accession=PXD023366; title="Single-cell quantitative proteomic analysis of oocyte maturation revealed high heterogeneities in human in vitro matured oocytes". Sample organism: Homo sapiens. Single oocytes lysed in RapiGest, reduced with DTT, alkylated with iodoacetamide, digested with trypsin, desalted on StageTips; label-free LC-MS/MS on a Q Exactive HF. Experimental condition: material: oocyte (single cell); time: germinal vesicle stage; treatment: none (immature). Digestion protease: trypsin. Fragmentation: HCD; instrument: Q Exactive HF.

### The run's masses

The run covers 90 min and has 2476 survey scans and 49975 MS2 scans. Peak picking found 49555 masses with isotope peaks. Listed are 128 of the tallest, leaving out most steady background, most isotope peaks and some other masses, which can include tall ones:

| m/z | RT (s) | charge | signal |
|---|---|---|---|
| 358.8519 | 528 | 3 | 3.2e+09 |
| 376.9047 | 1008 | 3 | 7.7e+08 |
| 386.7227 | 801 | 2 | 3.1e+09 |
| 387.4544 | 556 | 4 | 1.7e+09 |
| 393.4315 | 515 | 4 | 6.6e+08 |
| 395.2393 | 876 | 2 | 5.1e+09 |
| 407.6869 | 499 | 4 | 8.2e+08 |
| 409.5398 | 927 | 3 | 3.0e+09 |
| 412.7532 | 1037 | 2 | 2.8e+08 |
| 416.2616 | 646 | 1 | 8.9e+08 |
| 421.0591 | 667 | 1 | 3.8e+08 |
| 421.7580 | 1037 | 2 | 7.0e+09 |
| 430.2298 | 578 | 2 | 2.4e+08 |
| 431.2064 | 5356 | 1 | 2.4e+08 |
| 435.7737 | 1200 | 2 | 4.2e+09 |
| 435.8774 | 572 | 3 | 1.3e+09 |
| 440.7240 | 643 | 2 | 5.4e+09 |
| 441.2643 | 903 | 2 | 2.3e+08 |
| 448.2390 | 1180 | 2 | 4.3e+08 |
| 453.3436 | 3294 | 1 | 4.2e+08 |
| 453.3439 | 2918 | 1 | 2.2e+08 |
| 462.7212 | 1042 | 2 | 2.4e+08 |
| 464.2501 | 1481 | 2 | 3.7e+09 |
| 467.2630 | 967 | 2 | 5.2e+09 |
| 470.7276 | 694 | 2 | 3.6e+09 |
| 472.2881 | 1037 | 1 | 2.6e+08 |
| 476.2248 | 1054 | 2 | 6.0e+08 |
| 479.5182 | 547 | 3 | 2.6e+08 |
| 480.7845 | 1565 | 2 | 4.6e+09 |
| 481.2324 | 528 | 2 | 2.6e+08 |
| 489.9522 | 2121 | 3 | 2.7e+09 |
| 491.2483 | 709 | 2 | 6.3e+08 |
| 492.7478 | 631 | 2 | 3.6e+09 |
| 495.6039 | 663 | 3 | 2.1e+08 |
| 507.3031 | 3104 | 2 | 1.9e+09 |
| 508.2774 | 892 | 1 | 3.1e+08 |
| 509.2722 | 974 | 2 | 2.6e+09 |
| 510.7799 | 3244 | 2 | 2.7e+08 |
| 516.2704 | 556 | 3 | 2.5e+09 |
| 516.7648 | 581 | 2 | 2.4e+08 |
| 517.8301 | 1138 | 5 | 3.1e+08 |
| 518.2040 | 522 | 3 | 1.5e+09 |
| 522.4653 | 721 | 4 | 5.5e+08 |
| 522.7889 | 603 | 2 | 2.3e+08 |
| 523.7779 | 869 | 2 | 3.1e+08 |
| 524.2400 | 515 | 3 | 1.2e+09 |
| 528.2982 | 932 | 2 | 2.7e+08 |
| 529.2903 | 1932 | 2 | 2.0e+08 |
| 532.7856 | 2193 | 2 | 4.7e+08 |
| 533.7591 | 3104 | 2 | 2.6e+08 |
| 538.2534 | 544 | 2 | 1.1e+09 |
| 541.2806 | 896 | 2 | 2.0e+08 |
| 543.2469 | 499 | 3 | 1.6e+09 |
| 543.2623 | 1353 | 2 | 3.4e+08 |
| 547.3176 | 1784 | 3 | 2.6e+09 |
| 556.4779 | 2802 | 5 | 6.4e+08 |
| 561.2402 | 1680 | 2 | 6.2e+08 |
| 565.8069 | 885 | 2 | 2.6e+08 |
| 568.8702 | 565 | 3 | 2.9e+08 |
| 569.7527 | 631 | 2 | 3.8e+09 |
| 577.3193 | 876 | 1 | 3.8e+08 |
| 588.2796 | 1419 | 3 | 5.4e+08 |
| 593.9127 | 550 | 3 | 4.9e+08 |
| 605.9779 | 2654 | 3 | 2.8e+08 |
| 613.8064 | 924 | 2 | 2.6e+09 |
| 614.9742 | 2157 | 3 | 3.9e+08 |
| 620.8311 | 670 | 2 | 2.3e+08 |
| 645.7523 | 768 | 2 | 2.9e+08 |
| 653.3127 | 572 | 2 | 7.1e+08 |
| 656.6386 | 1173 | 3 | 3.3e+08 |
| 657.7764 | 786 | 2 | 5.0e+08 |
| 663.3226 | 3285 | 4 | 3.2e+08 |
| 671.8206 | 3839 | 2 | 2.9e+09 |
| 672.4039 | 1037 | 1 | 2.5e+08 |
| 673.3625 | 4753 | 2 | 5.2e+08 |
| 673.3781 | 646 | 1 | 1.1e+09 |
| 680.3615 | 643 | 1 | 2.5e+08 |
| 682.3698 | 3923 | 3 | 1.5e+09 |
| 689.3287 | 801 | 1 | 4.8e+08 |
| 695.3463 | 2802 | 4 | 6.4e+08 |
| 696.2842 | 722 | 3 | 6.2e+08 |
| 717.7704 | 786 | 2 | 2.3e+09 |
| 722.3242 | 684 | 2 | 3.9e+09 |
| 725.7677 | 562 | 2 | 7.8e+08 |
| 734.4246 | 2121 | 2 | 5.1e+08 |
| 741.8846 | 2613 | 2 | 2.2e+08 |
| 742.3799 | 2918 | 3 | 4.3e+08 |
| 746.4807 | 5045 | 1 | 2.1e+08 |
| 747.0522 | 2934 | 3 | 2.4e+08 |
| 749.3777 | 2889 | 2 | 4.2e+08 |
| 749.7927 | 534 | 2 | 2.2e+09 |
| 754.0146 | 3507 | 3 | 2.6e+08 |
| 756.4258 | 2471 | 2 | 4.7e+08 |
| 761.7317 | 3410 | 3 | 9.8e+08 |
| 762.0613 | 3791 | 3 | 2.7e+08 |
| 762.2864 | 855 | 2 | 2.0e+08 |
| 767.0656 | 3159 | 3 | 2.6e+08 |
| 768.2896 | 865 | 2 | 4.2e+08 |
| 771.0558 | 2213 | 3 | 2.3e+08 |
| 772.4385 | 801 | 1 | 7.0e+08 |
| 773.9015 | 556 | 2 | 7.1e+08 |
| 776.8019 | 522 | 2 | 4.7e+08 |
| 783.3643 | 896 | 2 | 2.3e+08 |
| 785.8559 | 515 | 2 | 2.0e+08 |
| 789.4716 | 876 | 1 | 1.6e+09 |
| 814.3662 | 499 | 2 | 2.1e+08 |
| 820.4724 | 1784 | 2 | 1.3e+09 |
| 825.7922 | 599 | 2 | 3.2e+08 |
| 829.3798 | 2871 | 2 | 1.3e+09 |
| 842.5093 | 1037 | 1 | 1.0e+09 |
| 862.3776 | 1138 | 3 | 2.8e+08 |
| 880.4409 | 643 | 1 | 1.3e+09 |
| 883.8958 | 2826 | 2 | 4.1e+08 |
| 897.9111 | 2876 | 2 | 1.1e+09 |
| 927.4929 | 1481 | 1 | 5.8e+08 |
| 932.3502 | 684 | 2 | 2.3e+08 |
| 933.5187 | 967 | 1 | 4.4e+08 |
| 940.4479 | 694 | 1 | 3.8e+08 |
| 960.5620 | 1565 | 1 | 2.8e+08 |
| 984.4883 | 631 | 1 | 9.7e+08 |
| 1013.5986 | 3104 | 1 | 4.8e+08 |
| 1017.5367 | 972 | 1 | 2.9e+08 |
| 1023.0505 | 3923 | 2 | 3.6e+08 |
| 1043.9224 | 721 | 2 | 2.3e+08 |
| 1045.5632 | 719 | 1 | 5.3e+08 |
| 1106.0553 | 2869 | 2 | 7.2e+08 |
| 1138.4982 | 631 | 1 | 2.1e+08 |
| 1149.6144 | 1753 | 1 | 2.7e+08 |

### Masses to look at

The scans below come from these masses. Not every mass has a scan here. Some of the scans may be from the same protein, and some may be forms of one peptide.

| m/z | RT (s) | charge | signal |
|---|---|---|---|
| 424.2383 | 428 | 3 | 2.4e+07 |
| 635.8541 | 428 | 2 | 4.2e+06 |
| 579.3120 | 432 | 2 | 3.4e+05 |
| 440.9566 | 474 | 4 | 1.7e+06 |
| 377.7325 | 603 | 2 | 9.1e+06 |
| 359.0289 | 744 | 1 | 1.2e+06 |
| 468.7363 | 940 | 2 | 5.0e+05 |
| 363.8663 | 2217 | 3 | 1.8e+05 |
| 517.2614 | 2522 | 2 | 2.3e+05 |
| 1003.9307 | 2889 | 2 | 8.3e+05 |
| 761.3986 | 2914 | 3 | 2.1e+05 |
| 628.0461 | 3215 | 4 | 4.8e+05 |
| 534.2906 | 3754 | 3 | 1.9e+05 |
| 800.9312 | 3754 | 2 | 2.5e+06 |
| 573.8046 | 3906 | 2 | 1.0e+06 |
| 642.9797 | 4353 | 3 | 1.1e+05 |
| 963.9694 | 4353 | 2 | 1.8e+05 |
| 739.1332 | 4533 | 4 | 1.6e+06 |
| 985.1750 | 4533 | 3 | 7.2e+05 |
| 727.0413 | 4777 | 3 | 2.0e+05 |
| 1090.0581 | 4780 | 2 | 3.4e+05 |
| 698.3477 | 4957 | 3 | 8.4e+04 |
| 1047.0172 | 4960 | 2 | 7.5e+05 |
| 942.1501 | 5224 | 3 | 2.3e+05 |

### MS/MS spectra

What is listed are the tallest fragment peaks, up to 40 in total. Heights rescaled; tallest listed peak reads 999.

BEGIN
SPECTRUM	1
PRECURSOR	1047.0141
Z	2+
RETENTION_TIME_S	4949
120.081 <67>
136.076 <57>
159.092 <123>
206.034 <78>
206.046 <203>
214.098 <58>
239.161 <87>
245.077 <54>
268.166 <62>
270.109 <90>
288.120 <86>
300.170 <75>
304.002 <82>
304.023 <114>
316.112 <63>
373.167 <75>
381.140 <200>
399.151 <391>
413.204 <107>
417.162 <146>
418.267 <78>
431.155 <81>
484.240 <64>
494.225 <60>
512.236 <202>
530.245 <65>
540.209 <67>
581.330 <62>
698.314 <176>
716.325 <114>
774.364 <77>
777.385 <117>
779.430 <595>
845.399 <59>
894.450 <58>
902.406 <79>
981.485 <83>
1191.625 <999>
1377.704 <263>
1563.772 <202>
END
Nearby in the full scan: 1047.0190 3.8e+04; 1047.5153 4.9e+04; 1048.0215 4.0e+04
Possible sequences:
- EDATIWWPLSDPTYATVK, probability 99%
Annotation: 136.076 Y immonium, 159.092 W immonium, 245.077 b2, 288.120 a3, 300.170 internal-IW, 316.112 b3, 373.167 internal-WW, 399.151 b4-H2O, 413.204 internal-PLSD, 417.162 b4, 418.267 y4, 512.236 b5-H2O, 530.245 b5, 581.330 y5, 698.314 b6-H2O, 716.325 b6, 779.430 y7, 894.450 y8, 902.406 b7, 981.485 y9, 1191.625 y11, 1377.704 y12, 1563.772 y13

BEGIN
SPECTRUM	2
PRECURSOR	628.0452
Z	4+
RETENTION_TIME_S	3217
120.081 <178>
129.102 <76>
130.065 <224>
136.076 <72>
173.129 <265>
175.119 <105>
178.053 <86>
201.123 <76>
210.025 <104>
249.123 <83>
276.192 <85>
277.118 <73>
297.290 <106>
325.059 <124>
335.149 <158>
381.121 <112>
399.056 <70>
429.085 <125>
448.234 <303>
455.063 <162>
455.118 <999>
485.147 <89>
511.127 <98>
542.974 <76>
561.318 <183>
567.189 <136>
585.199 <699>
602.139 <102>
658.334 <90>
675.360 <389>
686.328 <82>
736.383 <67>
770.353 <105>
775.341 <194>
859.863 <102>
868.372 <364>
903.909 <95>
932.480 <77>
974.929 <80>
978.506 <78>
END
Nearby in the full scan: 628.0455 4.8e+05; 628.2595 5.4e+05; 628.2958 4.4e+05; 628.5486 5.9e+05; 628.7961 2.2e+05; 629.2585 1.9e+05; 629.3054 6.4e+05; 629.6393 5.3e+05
Possible sequences:
- SLTHLC[+57.0215]LSNNSLGNEGVNLLC[+57.0215]R plus a calcium ion in place of two protons (+37.947 Da), site not determined, probability 40%
Annotation: 173.129 a2, 175.119 y1, 201.123 b2, 335.149 y2, 448.234 y3, 561.318 y4, 658.334 y5-NH3, 675.360 y5, 770.353 y20(3+), 859.863 b16-NH3(2+), 868.372 b16(2+), 974.929 b18(2+)

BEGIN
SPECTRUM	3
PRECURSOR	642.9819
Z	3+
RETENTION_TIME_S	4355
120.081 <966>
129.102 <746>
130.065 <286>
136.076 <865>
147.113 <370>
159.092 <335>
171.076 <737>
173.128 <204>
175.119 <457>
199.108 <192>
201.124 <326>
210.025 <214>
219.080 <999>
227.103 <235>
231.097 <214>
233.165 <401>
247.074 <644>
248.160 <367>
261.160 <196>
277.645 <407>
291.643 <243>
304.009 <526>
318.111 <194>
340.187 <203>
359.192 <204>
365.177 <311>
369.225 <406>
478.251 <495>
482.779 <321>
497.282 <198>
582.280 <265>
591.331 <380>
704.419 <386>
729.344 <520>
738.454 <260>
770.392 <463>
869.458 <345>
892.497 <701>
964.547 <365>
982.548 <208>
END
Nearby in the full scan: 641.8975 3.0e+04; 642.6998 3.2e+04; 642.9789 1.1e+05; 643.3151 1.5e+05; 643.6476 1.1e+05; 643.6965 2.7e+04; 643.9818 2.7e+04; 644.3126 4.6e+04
Possible sequences:
- DMATETDASLSTLLTETK, probability 90%
Annotation: 129.102 y1-H2O, 147.113 y1, 219.080 a2, 247.074 b2, 248.160 y2, 318.111 b3, 359.192 y3-H2O, 478.251 y4, 591.331 y5, 704.419 y6, 892.497 y8

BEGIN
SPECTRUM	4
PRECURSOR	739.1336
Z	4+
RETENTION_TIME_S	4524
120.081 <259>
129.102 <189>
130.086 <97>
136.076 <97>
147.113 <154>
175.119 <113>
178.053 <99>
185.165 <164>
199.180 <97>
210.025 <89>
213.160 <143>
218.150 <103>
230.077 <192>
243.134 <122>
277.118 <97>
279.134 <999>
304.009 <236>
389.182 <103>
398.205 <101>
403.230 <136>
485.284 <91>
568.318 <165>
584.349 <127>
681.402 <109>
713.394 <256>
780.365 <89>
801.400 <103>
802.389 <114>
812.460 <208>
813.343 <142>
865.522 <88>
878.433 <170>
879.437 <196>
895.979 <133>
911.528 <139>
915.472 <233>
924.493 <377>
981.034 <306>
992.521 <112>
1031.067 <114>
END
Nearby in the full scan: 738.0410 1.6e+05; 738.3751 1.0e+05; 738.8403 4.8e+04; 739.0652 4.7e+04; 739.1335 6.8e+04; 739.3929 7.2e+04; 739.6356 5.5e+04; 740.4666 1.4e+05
Possible sequences:
- DNSSTFELVLGPDQHAYTLALLGNHLK, probability 90%
Annotation: 120.081 F immonium, 129.102 y1-H2O, 130.086 y1-NH3, 136.076 Y immonium, 147.113 y1, 230.077 b2, 568.318 y5, 681.402 y6, 865.522 y8, 895.979 y16(2+), 924.493 y17(2+), 981.034 y18(2+)

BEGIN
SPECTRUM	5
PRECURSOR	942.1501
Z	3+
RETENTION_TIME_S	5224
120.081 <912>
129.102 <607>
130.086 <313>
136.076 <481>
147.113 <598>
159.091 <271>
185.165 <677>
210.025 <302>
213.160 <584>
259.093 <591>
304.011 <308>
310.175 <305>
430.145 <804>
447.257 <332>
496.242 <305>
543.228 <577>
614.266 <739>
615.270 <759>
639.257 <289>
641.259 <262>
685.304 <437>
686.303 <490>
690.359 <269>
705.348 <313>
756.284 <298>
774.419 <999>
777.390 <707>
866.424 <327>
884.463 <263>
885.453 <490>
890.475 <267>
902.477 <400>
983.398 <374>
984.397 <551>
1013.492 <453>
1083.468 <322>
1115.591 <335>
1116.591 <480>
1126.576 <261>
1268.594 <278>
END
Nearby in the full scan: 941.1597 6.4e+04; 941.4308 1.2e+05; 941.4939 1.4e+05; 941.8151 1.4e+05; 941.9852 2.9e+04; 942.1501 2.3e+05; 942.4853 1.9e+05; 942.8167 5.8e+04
Possible sequences:
- VIFSEEITN[+0.9840]LSQMTLNVQGPSC[+57.0215]ILK selected as M+2, probability 50%
- VIFSEEITNLSQ[+0.9840]MTLNVQGPSC[+57.0215]ILK selected as M+2, probability 20%
- VIFSEEITNLSQMTLN[+0.9840]VQGPSC[+57.0215]ILK selected as M+2, probability 15%
Annotation for the leading candidate: 120.081 F immonium, 129.102 y1-H2O, 130.086 y1-NH3, 147.113 y1, 185.165 a2, 213.160 b2, 447.257 b4, 705.348 b6, 774.419 y7, 884.463 y8-H2O, 885.453 y8-NH3, 902.477 y8, 1115.591 y10, 1116.591 y10 isotope

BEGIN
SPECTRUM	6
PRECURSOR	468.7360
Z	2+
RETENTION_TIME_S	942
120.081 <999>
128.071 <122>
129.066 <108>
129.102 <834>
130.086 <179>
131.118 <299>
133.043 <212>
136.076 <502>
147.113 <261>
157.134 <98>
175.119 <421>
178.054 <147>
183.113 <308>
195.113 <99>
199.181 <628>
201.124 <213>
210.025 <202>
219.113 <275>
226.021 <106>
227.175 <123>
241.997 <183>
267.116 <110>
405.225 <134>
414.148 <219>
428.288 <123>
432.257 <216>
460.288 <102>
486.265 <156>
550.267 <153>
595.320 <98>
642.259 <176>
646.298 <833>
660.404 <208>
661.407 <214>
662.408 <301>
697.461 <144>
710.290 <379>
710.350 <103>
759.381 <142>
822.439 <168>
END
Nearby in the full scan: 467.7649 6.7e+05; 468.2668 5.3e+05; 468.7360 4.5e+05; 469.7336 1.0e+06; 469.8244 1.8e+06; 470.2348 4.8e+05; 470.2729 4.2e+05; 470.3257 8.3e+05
Possible sequences:
- LLC[+57.0215]EVM[+15.9949]R, probability 98%
Annotation: 133.043 C(cam) immonium, 175.119 y1, 199.181 a2, 227.175 b2, 486.265 y4-CH4SO, 550.267 y4, 646.298 y5-CH4SO, 710.290 y5, 759.381 y6-CH4SO

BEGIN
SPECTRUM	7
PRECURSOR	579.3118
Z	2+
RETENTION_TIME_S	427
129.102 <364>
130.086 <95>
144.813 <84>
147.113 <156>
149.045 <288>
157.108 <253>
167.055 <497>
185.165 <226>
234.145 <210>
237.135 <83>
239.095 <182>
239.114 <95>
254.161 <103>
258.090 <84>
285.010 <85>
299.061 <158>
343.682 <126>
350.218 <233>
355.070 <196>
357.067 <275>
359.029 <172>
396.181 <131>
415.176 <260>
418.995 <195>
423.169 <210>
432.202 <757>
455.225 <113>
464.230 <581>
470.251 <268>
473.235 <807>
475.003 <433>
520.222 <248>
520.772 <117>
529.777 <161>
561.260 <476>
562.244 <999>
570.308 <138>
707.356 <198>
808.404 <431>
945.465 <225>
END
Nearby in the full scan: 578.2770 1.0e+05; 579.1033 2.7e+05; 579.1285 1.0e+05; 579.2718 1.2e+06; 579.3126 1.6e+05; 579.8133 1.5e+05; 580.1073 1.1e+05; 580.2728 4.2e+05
Possible sequences:
- VLHTSKEESK, probability 99%
Annotation: 129.102 y1-H2O, 130.086 y1-NH3, 147.113 y1, 185.165 a2, 234.145 y2, 350.218 b3, 464.230 y8-H2O(2+), 473.235 y8(2+), 520.772 y9-H2O(2+), 529.777 y9(2+), 570.308 precursor-H2O(2+), 707.356 y6, 808.404 y7, 945.465 y8

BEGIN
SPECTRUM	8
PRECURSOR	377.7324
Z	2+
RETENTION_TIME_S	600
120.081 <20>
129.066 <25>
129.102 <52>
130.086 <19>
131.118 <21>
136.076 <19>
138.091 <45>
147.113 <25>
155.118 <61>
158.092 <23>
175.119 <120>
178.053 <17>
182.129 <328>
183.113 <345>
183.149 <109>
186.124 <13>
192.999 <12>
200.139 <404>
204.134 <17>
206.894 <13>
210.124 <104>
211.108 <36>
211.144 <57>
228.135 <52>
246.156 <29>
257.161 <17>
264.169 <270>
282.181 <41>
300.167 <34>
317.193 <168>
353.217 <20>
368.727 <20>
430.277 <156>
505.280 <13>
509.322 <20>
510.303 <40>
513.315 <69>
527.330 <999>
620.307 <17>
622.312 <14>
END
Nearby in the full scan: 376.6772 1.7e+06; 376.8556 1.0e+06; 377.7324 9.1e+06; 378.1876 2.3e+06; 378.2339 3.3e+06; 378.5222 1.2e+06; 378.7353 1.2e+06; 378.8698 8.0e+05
Possible sequences:
- QVPLAAR, probability 99%
Annotation: 158.092 y1-NH3, 175.119 y1, 183.149 internal-PL-CO, 200.139 a2, 210.124 b2-H2O, 211.108 b2-NH3, 211.144 internal-PL, 228.135 b2, 246.156 y2, 264.169 y5(2+), 282.181 internal-PLA, 300.167 y3-NH3, 317.193 y3, 353.217 internal-PLAA, 368.727 precursor-H2O(2+), 430.277 y4, 510.303 y5-NH3, 527.330 y5

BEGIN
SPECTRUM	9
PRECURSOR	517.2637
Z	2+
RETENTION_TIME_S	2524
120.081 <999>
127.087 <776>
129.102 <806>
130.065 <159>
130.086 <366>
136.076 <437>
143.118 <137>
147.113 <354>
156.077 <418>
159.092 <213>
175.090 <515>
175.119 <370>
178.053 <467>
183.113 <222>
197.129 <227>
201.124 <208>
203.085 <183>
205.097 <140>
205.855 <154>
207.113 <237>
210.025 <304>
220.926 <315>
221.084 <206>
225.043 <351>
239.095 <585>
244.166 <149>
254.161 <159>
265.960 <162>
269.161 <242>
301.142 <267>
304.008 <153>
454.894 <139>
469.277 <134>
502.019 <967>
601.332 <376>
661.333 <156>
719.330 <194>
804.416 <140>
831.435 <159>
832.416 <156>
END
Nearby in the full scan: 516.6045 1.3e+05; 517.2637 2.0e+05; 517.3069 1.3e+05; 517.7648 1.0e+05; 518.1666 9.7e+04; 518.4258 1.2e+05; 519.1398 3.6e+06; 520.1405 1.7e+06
Possible sequences:
- AMSFQSIIH, probability 60%
Annotation: 120.081 F immonium, 156.077 y1, 175.090 a2, 203.085 b2, 269.161 y2, 469.277 y4, 831.435 y7

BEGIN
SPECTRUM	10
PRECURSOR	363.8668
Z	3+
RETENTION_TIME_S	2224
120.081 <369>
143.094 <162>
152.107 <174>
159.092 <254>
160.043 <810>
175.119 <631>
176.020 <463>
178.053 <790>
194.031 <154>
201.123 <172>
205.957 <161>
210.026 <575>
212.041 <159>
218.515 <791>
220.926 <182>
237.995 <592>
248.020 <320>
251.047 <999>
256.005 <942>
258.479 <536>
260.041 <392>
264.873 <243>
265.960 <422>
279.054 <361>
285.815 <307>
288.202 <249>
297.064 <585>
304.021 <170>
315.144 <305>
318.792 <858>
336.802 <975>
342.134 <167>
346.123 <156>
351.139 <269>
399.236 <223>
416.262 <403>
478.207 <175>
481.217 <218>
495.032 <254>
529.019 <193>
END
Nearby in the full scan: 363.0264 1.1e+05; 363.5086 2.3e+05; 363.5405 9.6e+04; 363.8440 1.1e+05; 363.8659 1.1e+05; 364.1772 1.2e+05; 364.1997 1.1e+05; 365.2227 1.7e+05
Possible sequences:
- WQYPVQIR, probability 90%
Annotation: 159.092 W immonium, 175.119 y1, 288.202 y2, 315.144 b2, 399.236 y3-NH3, 416.262 y3, 478.207 b3

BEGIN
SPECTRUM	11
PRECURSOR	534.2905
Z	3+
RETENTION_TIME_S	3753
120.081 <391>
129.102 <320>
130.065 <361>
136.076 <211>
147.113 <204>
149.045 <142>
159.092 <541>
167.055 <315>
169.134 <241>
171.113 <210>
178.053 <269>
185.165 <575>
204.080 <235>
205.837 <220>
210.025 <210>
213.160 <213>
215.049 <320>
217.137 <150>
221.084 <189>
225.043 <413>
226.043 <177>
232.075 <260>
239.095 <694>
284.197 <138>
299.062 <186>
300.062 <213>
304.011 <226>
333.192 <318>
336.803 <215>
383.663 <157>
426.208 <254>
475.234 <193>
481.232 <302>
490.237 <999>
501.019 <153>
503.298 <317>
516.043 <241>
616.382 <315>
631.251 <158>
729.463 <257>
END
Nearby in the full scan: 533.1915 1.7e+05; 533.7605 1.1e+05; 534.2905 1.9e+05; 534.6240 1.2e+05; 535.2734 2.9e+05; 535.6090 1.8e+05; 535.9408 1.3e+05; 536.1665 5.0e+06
Possible sequences:
- AC[+57.0215]PTSNLQIIGLWK, probability 99%
Annotation: 129.102 y1-H2O, 147.113 y1, 159.092 W immonium, 204.080 a2, 232.075 b2, 284.197 internal-IIG, 333.192 y2, 503.298 y4, 616.382 y5, 631.251 b6, 729.463 y6

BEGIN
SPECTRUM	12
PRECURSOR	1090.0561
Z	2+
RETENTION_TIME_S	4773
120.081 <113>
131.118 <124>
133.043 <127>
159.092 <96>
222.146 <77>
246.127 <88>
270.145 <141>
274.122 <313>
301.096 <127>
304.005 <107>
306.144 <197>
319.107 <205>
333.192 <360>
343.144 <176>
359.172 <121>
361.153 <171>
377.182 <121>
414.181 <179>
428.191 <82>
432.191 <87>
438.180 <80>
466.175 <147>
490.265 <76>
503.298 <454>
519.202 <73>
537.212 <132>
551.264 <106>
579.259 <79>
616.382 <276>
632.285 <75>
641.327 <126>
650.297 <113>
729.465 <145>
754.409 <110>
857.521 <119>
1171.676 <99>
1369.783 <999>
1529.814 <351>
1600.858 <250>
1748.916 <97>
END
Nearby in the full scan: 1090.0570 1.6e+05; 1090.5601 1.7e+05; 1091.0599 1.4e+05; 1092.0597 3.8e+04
Compared with scan 11, the neutral mass is about 578.25 Da heavier. Recurring here: scan 11's y2, y4, y5 and y6.
Possible sequences:
- LC[+57.0215]SAFAC[+57.0215]PTSNLQIIGLWK, probability 99%
Annotation: 120.081 F immonium, 133.043 C(cam) immonium, 159.092 W immonium, 246.127 a2, 274.122 b2, 301.096 internal-C[+57.0215]SA-H2O, 306.144 internal-SAF, 319.107 internal-C[+57.0215]SA, 333.192 y2, 343.144 b3-H2O, 361.153 b3, 377.182 internal-SAFA, 414.181 b4-H2O, 432.191 b4, 466.175 internal-C[+57.0215]SAF, 503.298 y4, 551.264 a5, 579.259 b5, 616.382 y5, 632.285 b6-H2O, 641.327 internal-PTSNLQ, 650.297 b6, 729.465 y6, 857.521 y7, 1171.676 y10, 1369.783 y12, 1529.814 y13, 1600.858 y14

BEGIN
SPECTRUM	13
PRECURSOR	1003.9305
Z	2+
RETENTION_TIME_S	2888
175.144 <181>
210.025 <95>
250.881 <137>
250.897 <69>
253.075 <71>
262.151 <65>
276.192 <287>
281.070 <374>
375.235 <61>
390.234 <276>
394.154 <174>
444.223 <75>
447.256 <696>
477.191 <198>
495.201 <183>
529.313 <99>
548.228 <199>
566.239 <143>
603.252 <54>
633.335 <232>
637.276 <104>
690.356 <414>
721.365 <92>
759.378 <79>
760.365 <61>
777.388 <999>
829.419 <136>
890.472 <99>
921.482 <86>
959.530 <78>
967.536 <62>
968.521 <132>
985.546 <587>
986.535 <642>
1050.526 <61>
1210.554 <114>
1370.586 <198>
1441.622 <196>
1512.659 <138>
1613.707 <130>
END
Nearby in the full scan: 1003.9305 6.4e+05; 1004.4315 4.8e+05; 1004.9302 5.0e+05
Possible sequences:
- C[+39.9949]HLTAAC[+57.0215]C[+57.0215]ESLSC[+57.0215]VISR, probability 75%
Annotation: 253.075 a2, 262.151 y2, 281.070 b2, 375.235 y3, 394.154 b3, 477.191 b4-H2O, 495.201 b4, 548.228 b5-H2O, 566.239 b5, 637.276 b6, 721.365 y6, 921.482 y8, 1050.526 y9, 1210.554 y10, 1370.586 y11, 1441.622 y12, 1512.659 y13, 1613.707 y14

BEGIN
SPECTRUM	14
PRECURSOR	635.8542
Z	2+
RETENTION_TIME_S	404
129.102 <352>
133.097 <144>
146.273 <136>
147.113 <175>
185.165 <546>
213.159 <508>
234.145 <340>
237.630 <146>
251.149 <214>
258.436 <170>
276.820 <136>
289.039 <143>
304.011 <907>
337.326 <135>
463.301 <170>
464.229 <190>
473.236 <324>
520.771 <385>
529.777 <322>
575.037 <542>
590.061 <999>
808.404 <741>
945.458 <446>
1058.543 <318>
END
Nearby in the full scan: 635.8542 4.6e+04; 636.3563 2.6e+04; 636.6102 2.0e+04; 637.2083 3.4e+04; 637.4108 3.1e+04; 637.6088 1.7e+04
Against scan 7, this peptide measures about 113.08 Da heavier. Shared peaks include scan 7's y1, y2, y7, y8, y8(2+) and y9(2+). Moved by the same mass: scan 7's b3 to 463.301 (b4 here).
Possible sequences:
- LVLHTSKEESK, probability 99%
Annotation: 129.102 y1-H2O, 147.113 y1, 185.165 a2, 213.159 b2, 234.145 y2, 251.149 internal-LH, 463.301 b4, 464.229 y8-H2O(2+), 473.236 y8(2+), 520.771 y9-H2O(2+), 529.777 y9(2+), 808.404 y7, 945.458 y8, 1058.543 y9

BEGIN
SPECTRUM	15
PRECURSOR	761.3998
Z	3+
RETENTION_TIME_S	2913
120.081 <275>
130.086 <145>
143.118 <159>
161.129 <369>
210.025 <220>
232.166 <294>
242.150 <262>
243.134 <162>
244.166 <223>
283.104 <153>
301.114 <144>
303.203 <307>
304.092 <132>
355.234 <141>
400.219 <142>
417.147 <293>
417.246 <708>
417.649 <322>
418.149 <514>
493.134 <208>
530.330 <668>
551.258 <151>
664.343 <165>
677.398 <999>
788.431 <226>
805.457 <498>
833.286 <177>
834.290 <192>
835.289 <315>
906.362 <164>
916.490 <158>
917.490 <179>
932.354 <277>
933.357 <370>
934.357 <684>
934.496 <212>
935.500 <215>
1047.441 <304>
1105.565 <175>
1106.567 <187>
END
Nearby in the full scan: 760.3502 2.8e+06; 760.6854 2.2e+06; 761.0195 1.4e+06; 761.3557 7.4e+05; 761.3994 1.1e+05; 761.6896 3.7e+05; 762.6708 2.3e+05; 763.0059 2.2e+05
Possible sequences:
- GAILLVNC[+57.0215]NPADVGQQLEDKK, probability 55%
Annotation: 130.086 y1-NH3, 242.150 b3, 355.234 b4, 664.343 y12(2+), 1105.565 b11-H2O, 1106.567 b11-NH3

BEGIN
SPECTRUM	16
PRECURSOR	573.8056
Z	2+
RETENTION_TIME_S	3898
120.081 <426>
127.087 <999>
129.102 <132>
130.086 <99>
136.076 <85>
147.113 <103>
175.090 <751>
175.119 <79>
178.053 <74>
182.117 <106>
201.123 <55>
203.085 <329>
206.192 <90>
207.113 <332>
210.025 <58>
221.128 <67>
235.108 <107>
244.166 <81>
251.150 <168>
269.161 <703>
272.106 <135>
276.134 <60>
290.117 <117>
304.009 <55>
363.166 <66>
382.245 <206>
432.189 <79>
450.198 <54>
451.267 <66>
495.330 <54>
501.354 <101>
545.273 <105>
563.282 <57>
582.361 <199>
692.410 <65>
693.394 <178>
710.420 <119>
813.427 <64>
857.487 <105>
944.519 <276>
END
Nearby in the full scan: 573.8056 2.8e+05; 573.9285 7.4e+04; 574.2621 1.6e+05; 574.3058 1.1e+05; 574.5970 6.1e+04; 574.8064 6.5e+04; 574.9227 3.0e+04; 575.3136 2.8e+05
Possible sequences:
- AMSFQSIIHL, probability 99%
Annotation: 120.081 F immonium, 175.090 a2, 201.123 internal-SI, 203.085 b2, 207.113 internal-SF-CO, 235.108 internal-SF, 251.150 y2-H2O, 269.161 y2, 272.106 b3-H2O, 276.134 internal-FQ, 290.117 b3, 363.166 internal-SFQ, 382.245 y3, 450.198 internal-SFQS, 451.267 internal-SIIH, 495.330 y4, 582.361 y5, 692.410 y6-H2O, 693.394 y6-NH3, 710.420 y6, 857.487 y7, 944.519 y8

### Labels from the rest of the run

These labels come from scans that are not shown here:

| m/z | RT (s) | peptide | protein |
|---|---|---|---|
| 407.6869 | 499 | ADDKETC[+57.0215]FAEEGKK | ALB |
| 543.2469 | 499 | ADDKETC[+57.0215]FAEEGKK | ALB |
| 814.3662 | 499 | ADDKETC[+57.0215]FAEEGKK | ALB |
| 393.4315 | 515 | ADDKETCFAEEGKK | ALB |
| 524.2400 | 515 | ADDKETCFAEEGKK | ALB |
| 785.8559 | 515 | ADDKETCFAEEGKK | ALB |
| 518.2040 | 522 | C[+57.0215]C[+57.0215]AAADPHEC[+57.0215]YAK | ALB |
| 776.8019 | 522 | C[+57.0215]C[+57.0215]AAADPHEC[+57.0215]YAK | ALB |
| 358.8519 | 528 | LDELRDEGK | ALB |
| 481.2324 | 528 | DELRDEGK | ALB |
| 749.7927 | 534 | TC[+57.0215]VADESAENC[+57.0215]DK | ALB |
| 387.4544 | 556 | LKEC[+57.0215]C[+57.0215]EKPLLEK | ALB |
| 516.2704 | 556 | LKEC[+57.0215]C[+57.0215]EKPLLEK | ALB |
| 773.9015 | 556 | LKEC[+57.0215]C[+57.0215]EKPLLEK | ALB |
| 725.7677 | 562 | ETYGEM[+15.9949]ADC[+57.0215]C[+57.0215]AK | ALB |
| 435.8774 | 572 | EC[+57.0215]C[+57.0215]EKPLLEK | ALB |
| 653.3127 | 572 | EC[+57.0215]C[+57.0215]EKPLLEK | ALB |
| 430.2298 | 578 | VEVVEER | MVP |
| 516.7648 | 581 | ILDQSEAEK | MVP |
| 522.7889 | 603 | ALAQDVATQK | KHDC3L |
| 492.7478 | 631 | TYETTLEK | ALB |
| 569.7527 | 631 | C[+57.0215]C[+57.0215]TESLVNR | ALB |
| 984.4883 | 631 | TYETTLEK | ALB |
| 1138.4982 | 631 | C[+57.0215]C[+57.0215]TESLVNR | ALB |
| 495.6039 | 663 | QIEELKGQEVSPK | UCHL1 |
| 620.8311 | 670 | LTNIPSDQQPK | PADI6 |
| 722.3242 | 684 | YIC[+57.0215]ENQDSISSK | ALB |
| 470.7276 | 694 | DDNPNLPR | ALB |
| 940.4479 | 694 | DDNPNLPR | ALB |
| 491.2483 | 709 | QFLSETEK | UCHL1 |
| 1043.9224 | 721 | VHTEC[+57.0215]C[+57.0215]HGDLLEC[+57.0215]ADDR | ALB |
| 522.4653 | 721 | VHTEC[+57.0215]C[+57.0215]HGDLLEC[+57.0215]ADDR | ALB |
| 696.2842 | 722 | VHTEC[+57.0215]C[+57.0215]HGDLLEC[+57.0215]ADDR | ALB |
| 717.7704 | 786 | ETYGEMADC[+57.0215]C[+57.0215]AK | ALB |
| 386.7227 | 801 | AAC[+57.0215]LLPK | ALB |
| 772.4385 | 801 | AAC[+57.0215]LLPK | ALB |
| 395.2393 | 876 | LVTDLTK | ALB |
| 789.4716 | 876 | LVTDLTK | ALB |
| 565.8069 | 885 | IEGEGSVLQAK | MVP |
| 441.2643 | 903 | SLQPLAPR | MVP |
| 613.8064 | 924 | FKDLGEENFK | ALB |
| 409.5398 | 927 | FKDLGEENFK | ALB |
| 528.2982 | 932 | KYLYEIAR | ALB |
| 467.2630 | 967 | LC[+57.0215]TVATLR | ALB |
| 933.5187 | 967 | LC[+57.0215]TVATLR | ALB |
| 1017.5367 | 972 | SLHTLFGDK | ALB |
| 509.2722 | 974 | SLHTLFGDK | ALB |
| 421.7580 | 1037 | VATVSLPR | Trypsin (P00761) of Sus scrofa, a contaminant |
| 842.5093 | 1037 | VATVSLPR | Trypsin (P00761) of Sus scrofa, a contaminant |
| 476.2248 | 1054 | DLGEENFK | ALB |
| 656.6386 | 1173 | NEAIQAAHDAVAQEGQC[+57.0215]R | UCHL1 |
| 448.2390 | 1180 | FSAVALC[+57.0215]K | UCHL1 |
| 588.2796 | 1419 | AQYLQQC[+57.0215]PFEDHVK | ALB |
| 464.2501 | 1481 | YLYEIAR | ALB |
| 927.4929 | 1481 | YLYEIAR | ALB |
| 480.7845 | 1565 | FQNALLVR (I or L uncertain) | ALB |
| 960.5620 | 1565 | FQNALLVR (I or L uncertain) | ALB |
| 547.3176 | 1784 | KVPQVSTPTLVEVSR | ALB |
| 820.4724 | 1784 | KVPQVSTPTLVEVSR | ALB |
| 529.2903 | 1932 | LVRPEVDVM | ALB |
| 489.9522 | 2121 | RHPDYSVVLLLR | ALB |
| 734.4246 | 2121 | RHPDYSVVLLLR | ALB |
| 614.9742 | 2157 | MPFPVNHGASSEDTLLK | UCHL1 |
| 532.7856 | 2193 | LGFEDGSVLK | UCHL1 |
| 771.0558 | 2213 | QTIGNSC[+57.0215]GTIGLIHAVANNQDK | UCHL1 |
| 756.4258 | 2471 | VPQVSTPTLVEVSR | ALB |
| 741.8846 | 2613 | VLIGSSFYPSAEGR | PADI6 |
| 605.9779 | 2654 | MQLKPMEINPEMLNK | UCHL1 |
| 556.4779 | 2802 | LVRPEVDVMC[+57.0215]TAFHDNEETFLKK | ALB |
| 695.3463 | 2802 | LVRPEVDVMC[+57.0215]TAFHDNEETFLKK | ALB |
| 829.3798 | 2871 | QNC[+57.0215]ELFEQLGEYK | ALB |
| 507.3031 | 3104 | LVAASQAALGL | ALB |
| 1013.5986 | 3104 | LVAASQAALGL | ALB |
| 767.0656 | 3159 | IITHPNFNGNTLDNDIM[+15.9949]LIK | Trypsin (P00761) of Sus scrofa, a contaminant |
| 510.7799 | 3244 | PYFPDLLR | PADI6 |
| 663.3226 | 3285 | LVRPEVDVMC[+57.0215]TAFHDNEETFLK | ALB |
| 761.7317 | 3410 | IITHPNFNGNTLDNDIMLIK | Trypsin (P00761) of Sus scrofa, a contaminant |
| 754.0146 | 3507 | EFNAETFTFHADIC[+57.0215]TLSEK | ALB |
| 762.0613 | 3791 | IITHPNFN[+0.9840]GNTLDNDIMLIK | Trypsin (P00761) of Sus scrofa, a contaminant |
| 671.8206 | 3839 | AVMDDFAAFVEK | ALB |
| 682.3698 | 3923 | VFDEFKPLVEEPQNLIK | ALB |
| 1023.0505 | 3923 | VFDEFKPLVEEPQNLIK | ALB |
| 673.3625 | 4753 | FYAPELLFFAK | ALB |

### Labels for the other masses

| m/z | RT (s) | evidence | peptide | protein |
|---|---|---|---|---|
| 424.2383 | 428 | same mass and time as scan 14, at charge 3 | LVLHTSKEESK | PADI6 |
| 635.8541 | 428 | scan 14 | LVLHTSKEESK | PADI6 |
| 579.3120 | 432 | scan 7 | VLHTSKEESK | PADI6 |
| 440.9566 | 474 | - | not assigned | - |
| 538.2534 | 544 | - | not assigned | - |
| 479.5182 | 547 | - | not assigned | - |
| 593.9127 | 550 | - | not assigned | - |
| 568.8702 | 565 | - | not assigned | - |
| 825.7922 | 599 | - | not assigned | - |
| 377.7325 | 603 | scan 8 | QVPLAAR | PPM1F |
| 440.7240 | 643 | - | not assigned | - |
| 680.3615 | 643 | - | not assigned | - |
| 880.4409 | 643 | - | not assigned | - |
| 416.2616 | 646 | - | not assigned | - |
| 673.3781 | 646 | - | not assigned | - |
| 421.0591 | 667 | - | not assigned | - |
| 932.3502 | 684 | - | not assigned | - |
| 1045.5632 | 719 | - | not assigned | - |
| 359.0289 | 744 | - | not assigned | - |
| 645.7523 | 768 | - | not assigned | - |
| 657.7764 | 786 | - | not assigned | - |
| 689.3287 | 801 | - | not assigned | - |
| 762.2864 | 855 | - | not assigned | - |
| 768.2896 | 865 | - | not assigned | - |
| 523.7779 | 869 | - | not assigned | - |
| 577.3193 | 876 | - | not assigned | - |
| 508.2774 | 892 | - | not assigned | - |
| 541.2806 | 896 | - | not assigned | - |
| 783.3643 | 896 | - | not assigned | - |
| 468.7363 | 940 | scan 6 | LLC[+57.0215]EVM[+15.9949]R | NLRP5 |
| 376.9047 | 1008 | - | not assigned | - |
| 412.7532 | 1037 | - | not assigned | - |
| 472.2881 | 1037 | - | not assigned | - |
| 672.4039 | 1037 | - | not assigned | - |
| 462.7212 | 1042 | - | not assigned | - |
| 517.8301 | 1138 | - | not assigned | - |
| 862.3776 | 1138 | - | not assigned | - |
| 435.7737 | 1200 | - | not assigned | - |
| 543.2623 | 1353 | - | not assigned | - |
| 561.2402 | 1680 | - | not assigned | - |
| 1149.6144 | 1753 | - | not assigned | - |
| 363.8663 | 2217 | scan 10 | WQYPVQIR | NLRP5 |
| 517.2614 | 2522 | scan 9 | AMSFQSIIH (uncertain) | PADI6, if the peptide is right |
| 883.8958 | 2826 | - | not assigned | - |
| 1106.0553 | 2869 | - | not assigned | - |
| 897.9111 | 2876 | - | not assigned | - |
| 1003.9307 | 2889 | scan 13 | C[+39.9949]HLTAAC[+57.0215]C[+57.0215]ESLSC[+57.0215]VISR (uncertain) | NLRP5, if the peptide is right |
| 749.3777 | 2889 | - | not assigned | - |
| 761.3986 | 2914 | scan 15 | GAILLVNC[+57.0215]NPADVGQQLEDKK (uncertain) | PADI6, if the peptide is right |
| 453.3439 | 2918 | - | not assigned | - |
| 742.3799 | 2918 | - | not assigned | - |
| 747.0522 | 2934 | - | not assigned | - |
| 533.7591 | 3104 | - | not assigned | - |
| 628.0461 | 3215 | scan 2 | SLTHLC[+57.0215]LSNNSLGNEGVNLLC[+57.0215]R plus a calcium ion in place of two protons (+37.947 Da), site not determined (only a guess) | NLRP5, if the peptide is right |
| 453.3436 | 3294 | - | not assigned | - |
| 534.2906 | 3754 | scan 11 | AC[+57.0215]PTSNLQIIGLWK | NLRP5 |
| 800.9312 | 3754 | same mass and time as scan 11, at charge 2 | AC[+57.0215]PTSNLQIIGLWK | NLRP5 |
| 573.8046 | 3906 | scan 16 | AMSFQSIIHL | PADI6 |
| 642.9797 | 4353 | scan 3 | DMATETDASLSTLLTETK | TDRKH |
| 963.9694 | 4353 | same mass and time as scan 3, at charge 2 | DMATETDASLSTLLTETK | TDRKH |
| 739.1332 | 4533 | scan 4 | DNSSTFELVLGPDQHAYTLALLGNHLK | PADI6 |
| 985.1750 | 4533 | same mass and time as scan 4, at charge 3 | DNSSTFELVLGPDQHAYTLALLGNHLK | PADI6 |
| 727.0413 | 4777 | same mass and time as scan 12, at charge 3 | LC[+57.0215]SAFAC[+57.0215]PTSNLQIIGLWK | NLRP5 |
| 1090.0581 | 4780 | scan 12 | LC[+57.0215]SAFAC[+57.0215]PTSNLQIIGLWK | NLRP5 |
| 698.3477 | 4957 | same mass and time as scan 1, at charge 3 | EDATIWWPLSDPTYATVK | PADI6 |
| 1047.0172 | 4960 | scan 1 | EDATIWWPLSDPTYATVK | PADI6 |
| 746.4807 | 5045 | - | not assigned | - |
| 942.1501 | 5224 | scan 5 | VIFSEEITN[+0.9840]LSQMTLNVQGPSC[+57.0215]ILK selected as M+2 (uncertain) | PADI6 |
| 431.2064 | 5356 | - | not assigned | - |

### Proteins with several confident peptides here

- Scans 1, 4, 5, 7, 14 and 16: 6 peptides of Inactive protein-arginine deiminase type-6 (PADI6, Q6TGC4). These scans cover residues 8-17, 69-86, 180-204, 208-218 and 228-254 of its 694 residues. Scans 9 and 15 may belong here too.
- Scans 6, 10, 11 and 12: 4 peptides of NACHT, LRR and PYD domains-containing protein 5 (NLRP5, P59047). These scans cover residues 1027-1033 and 1142-1168 of its 1200 residues. Scans 2 and 13 may belong here too.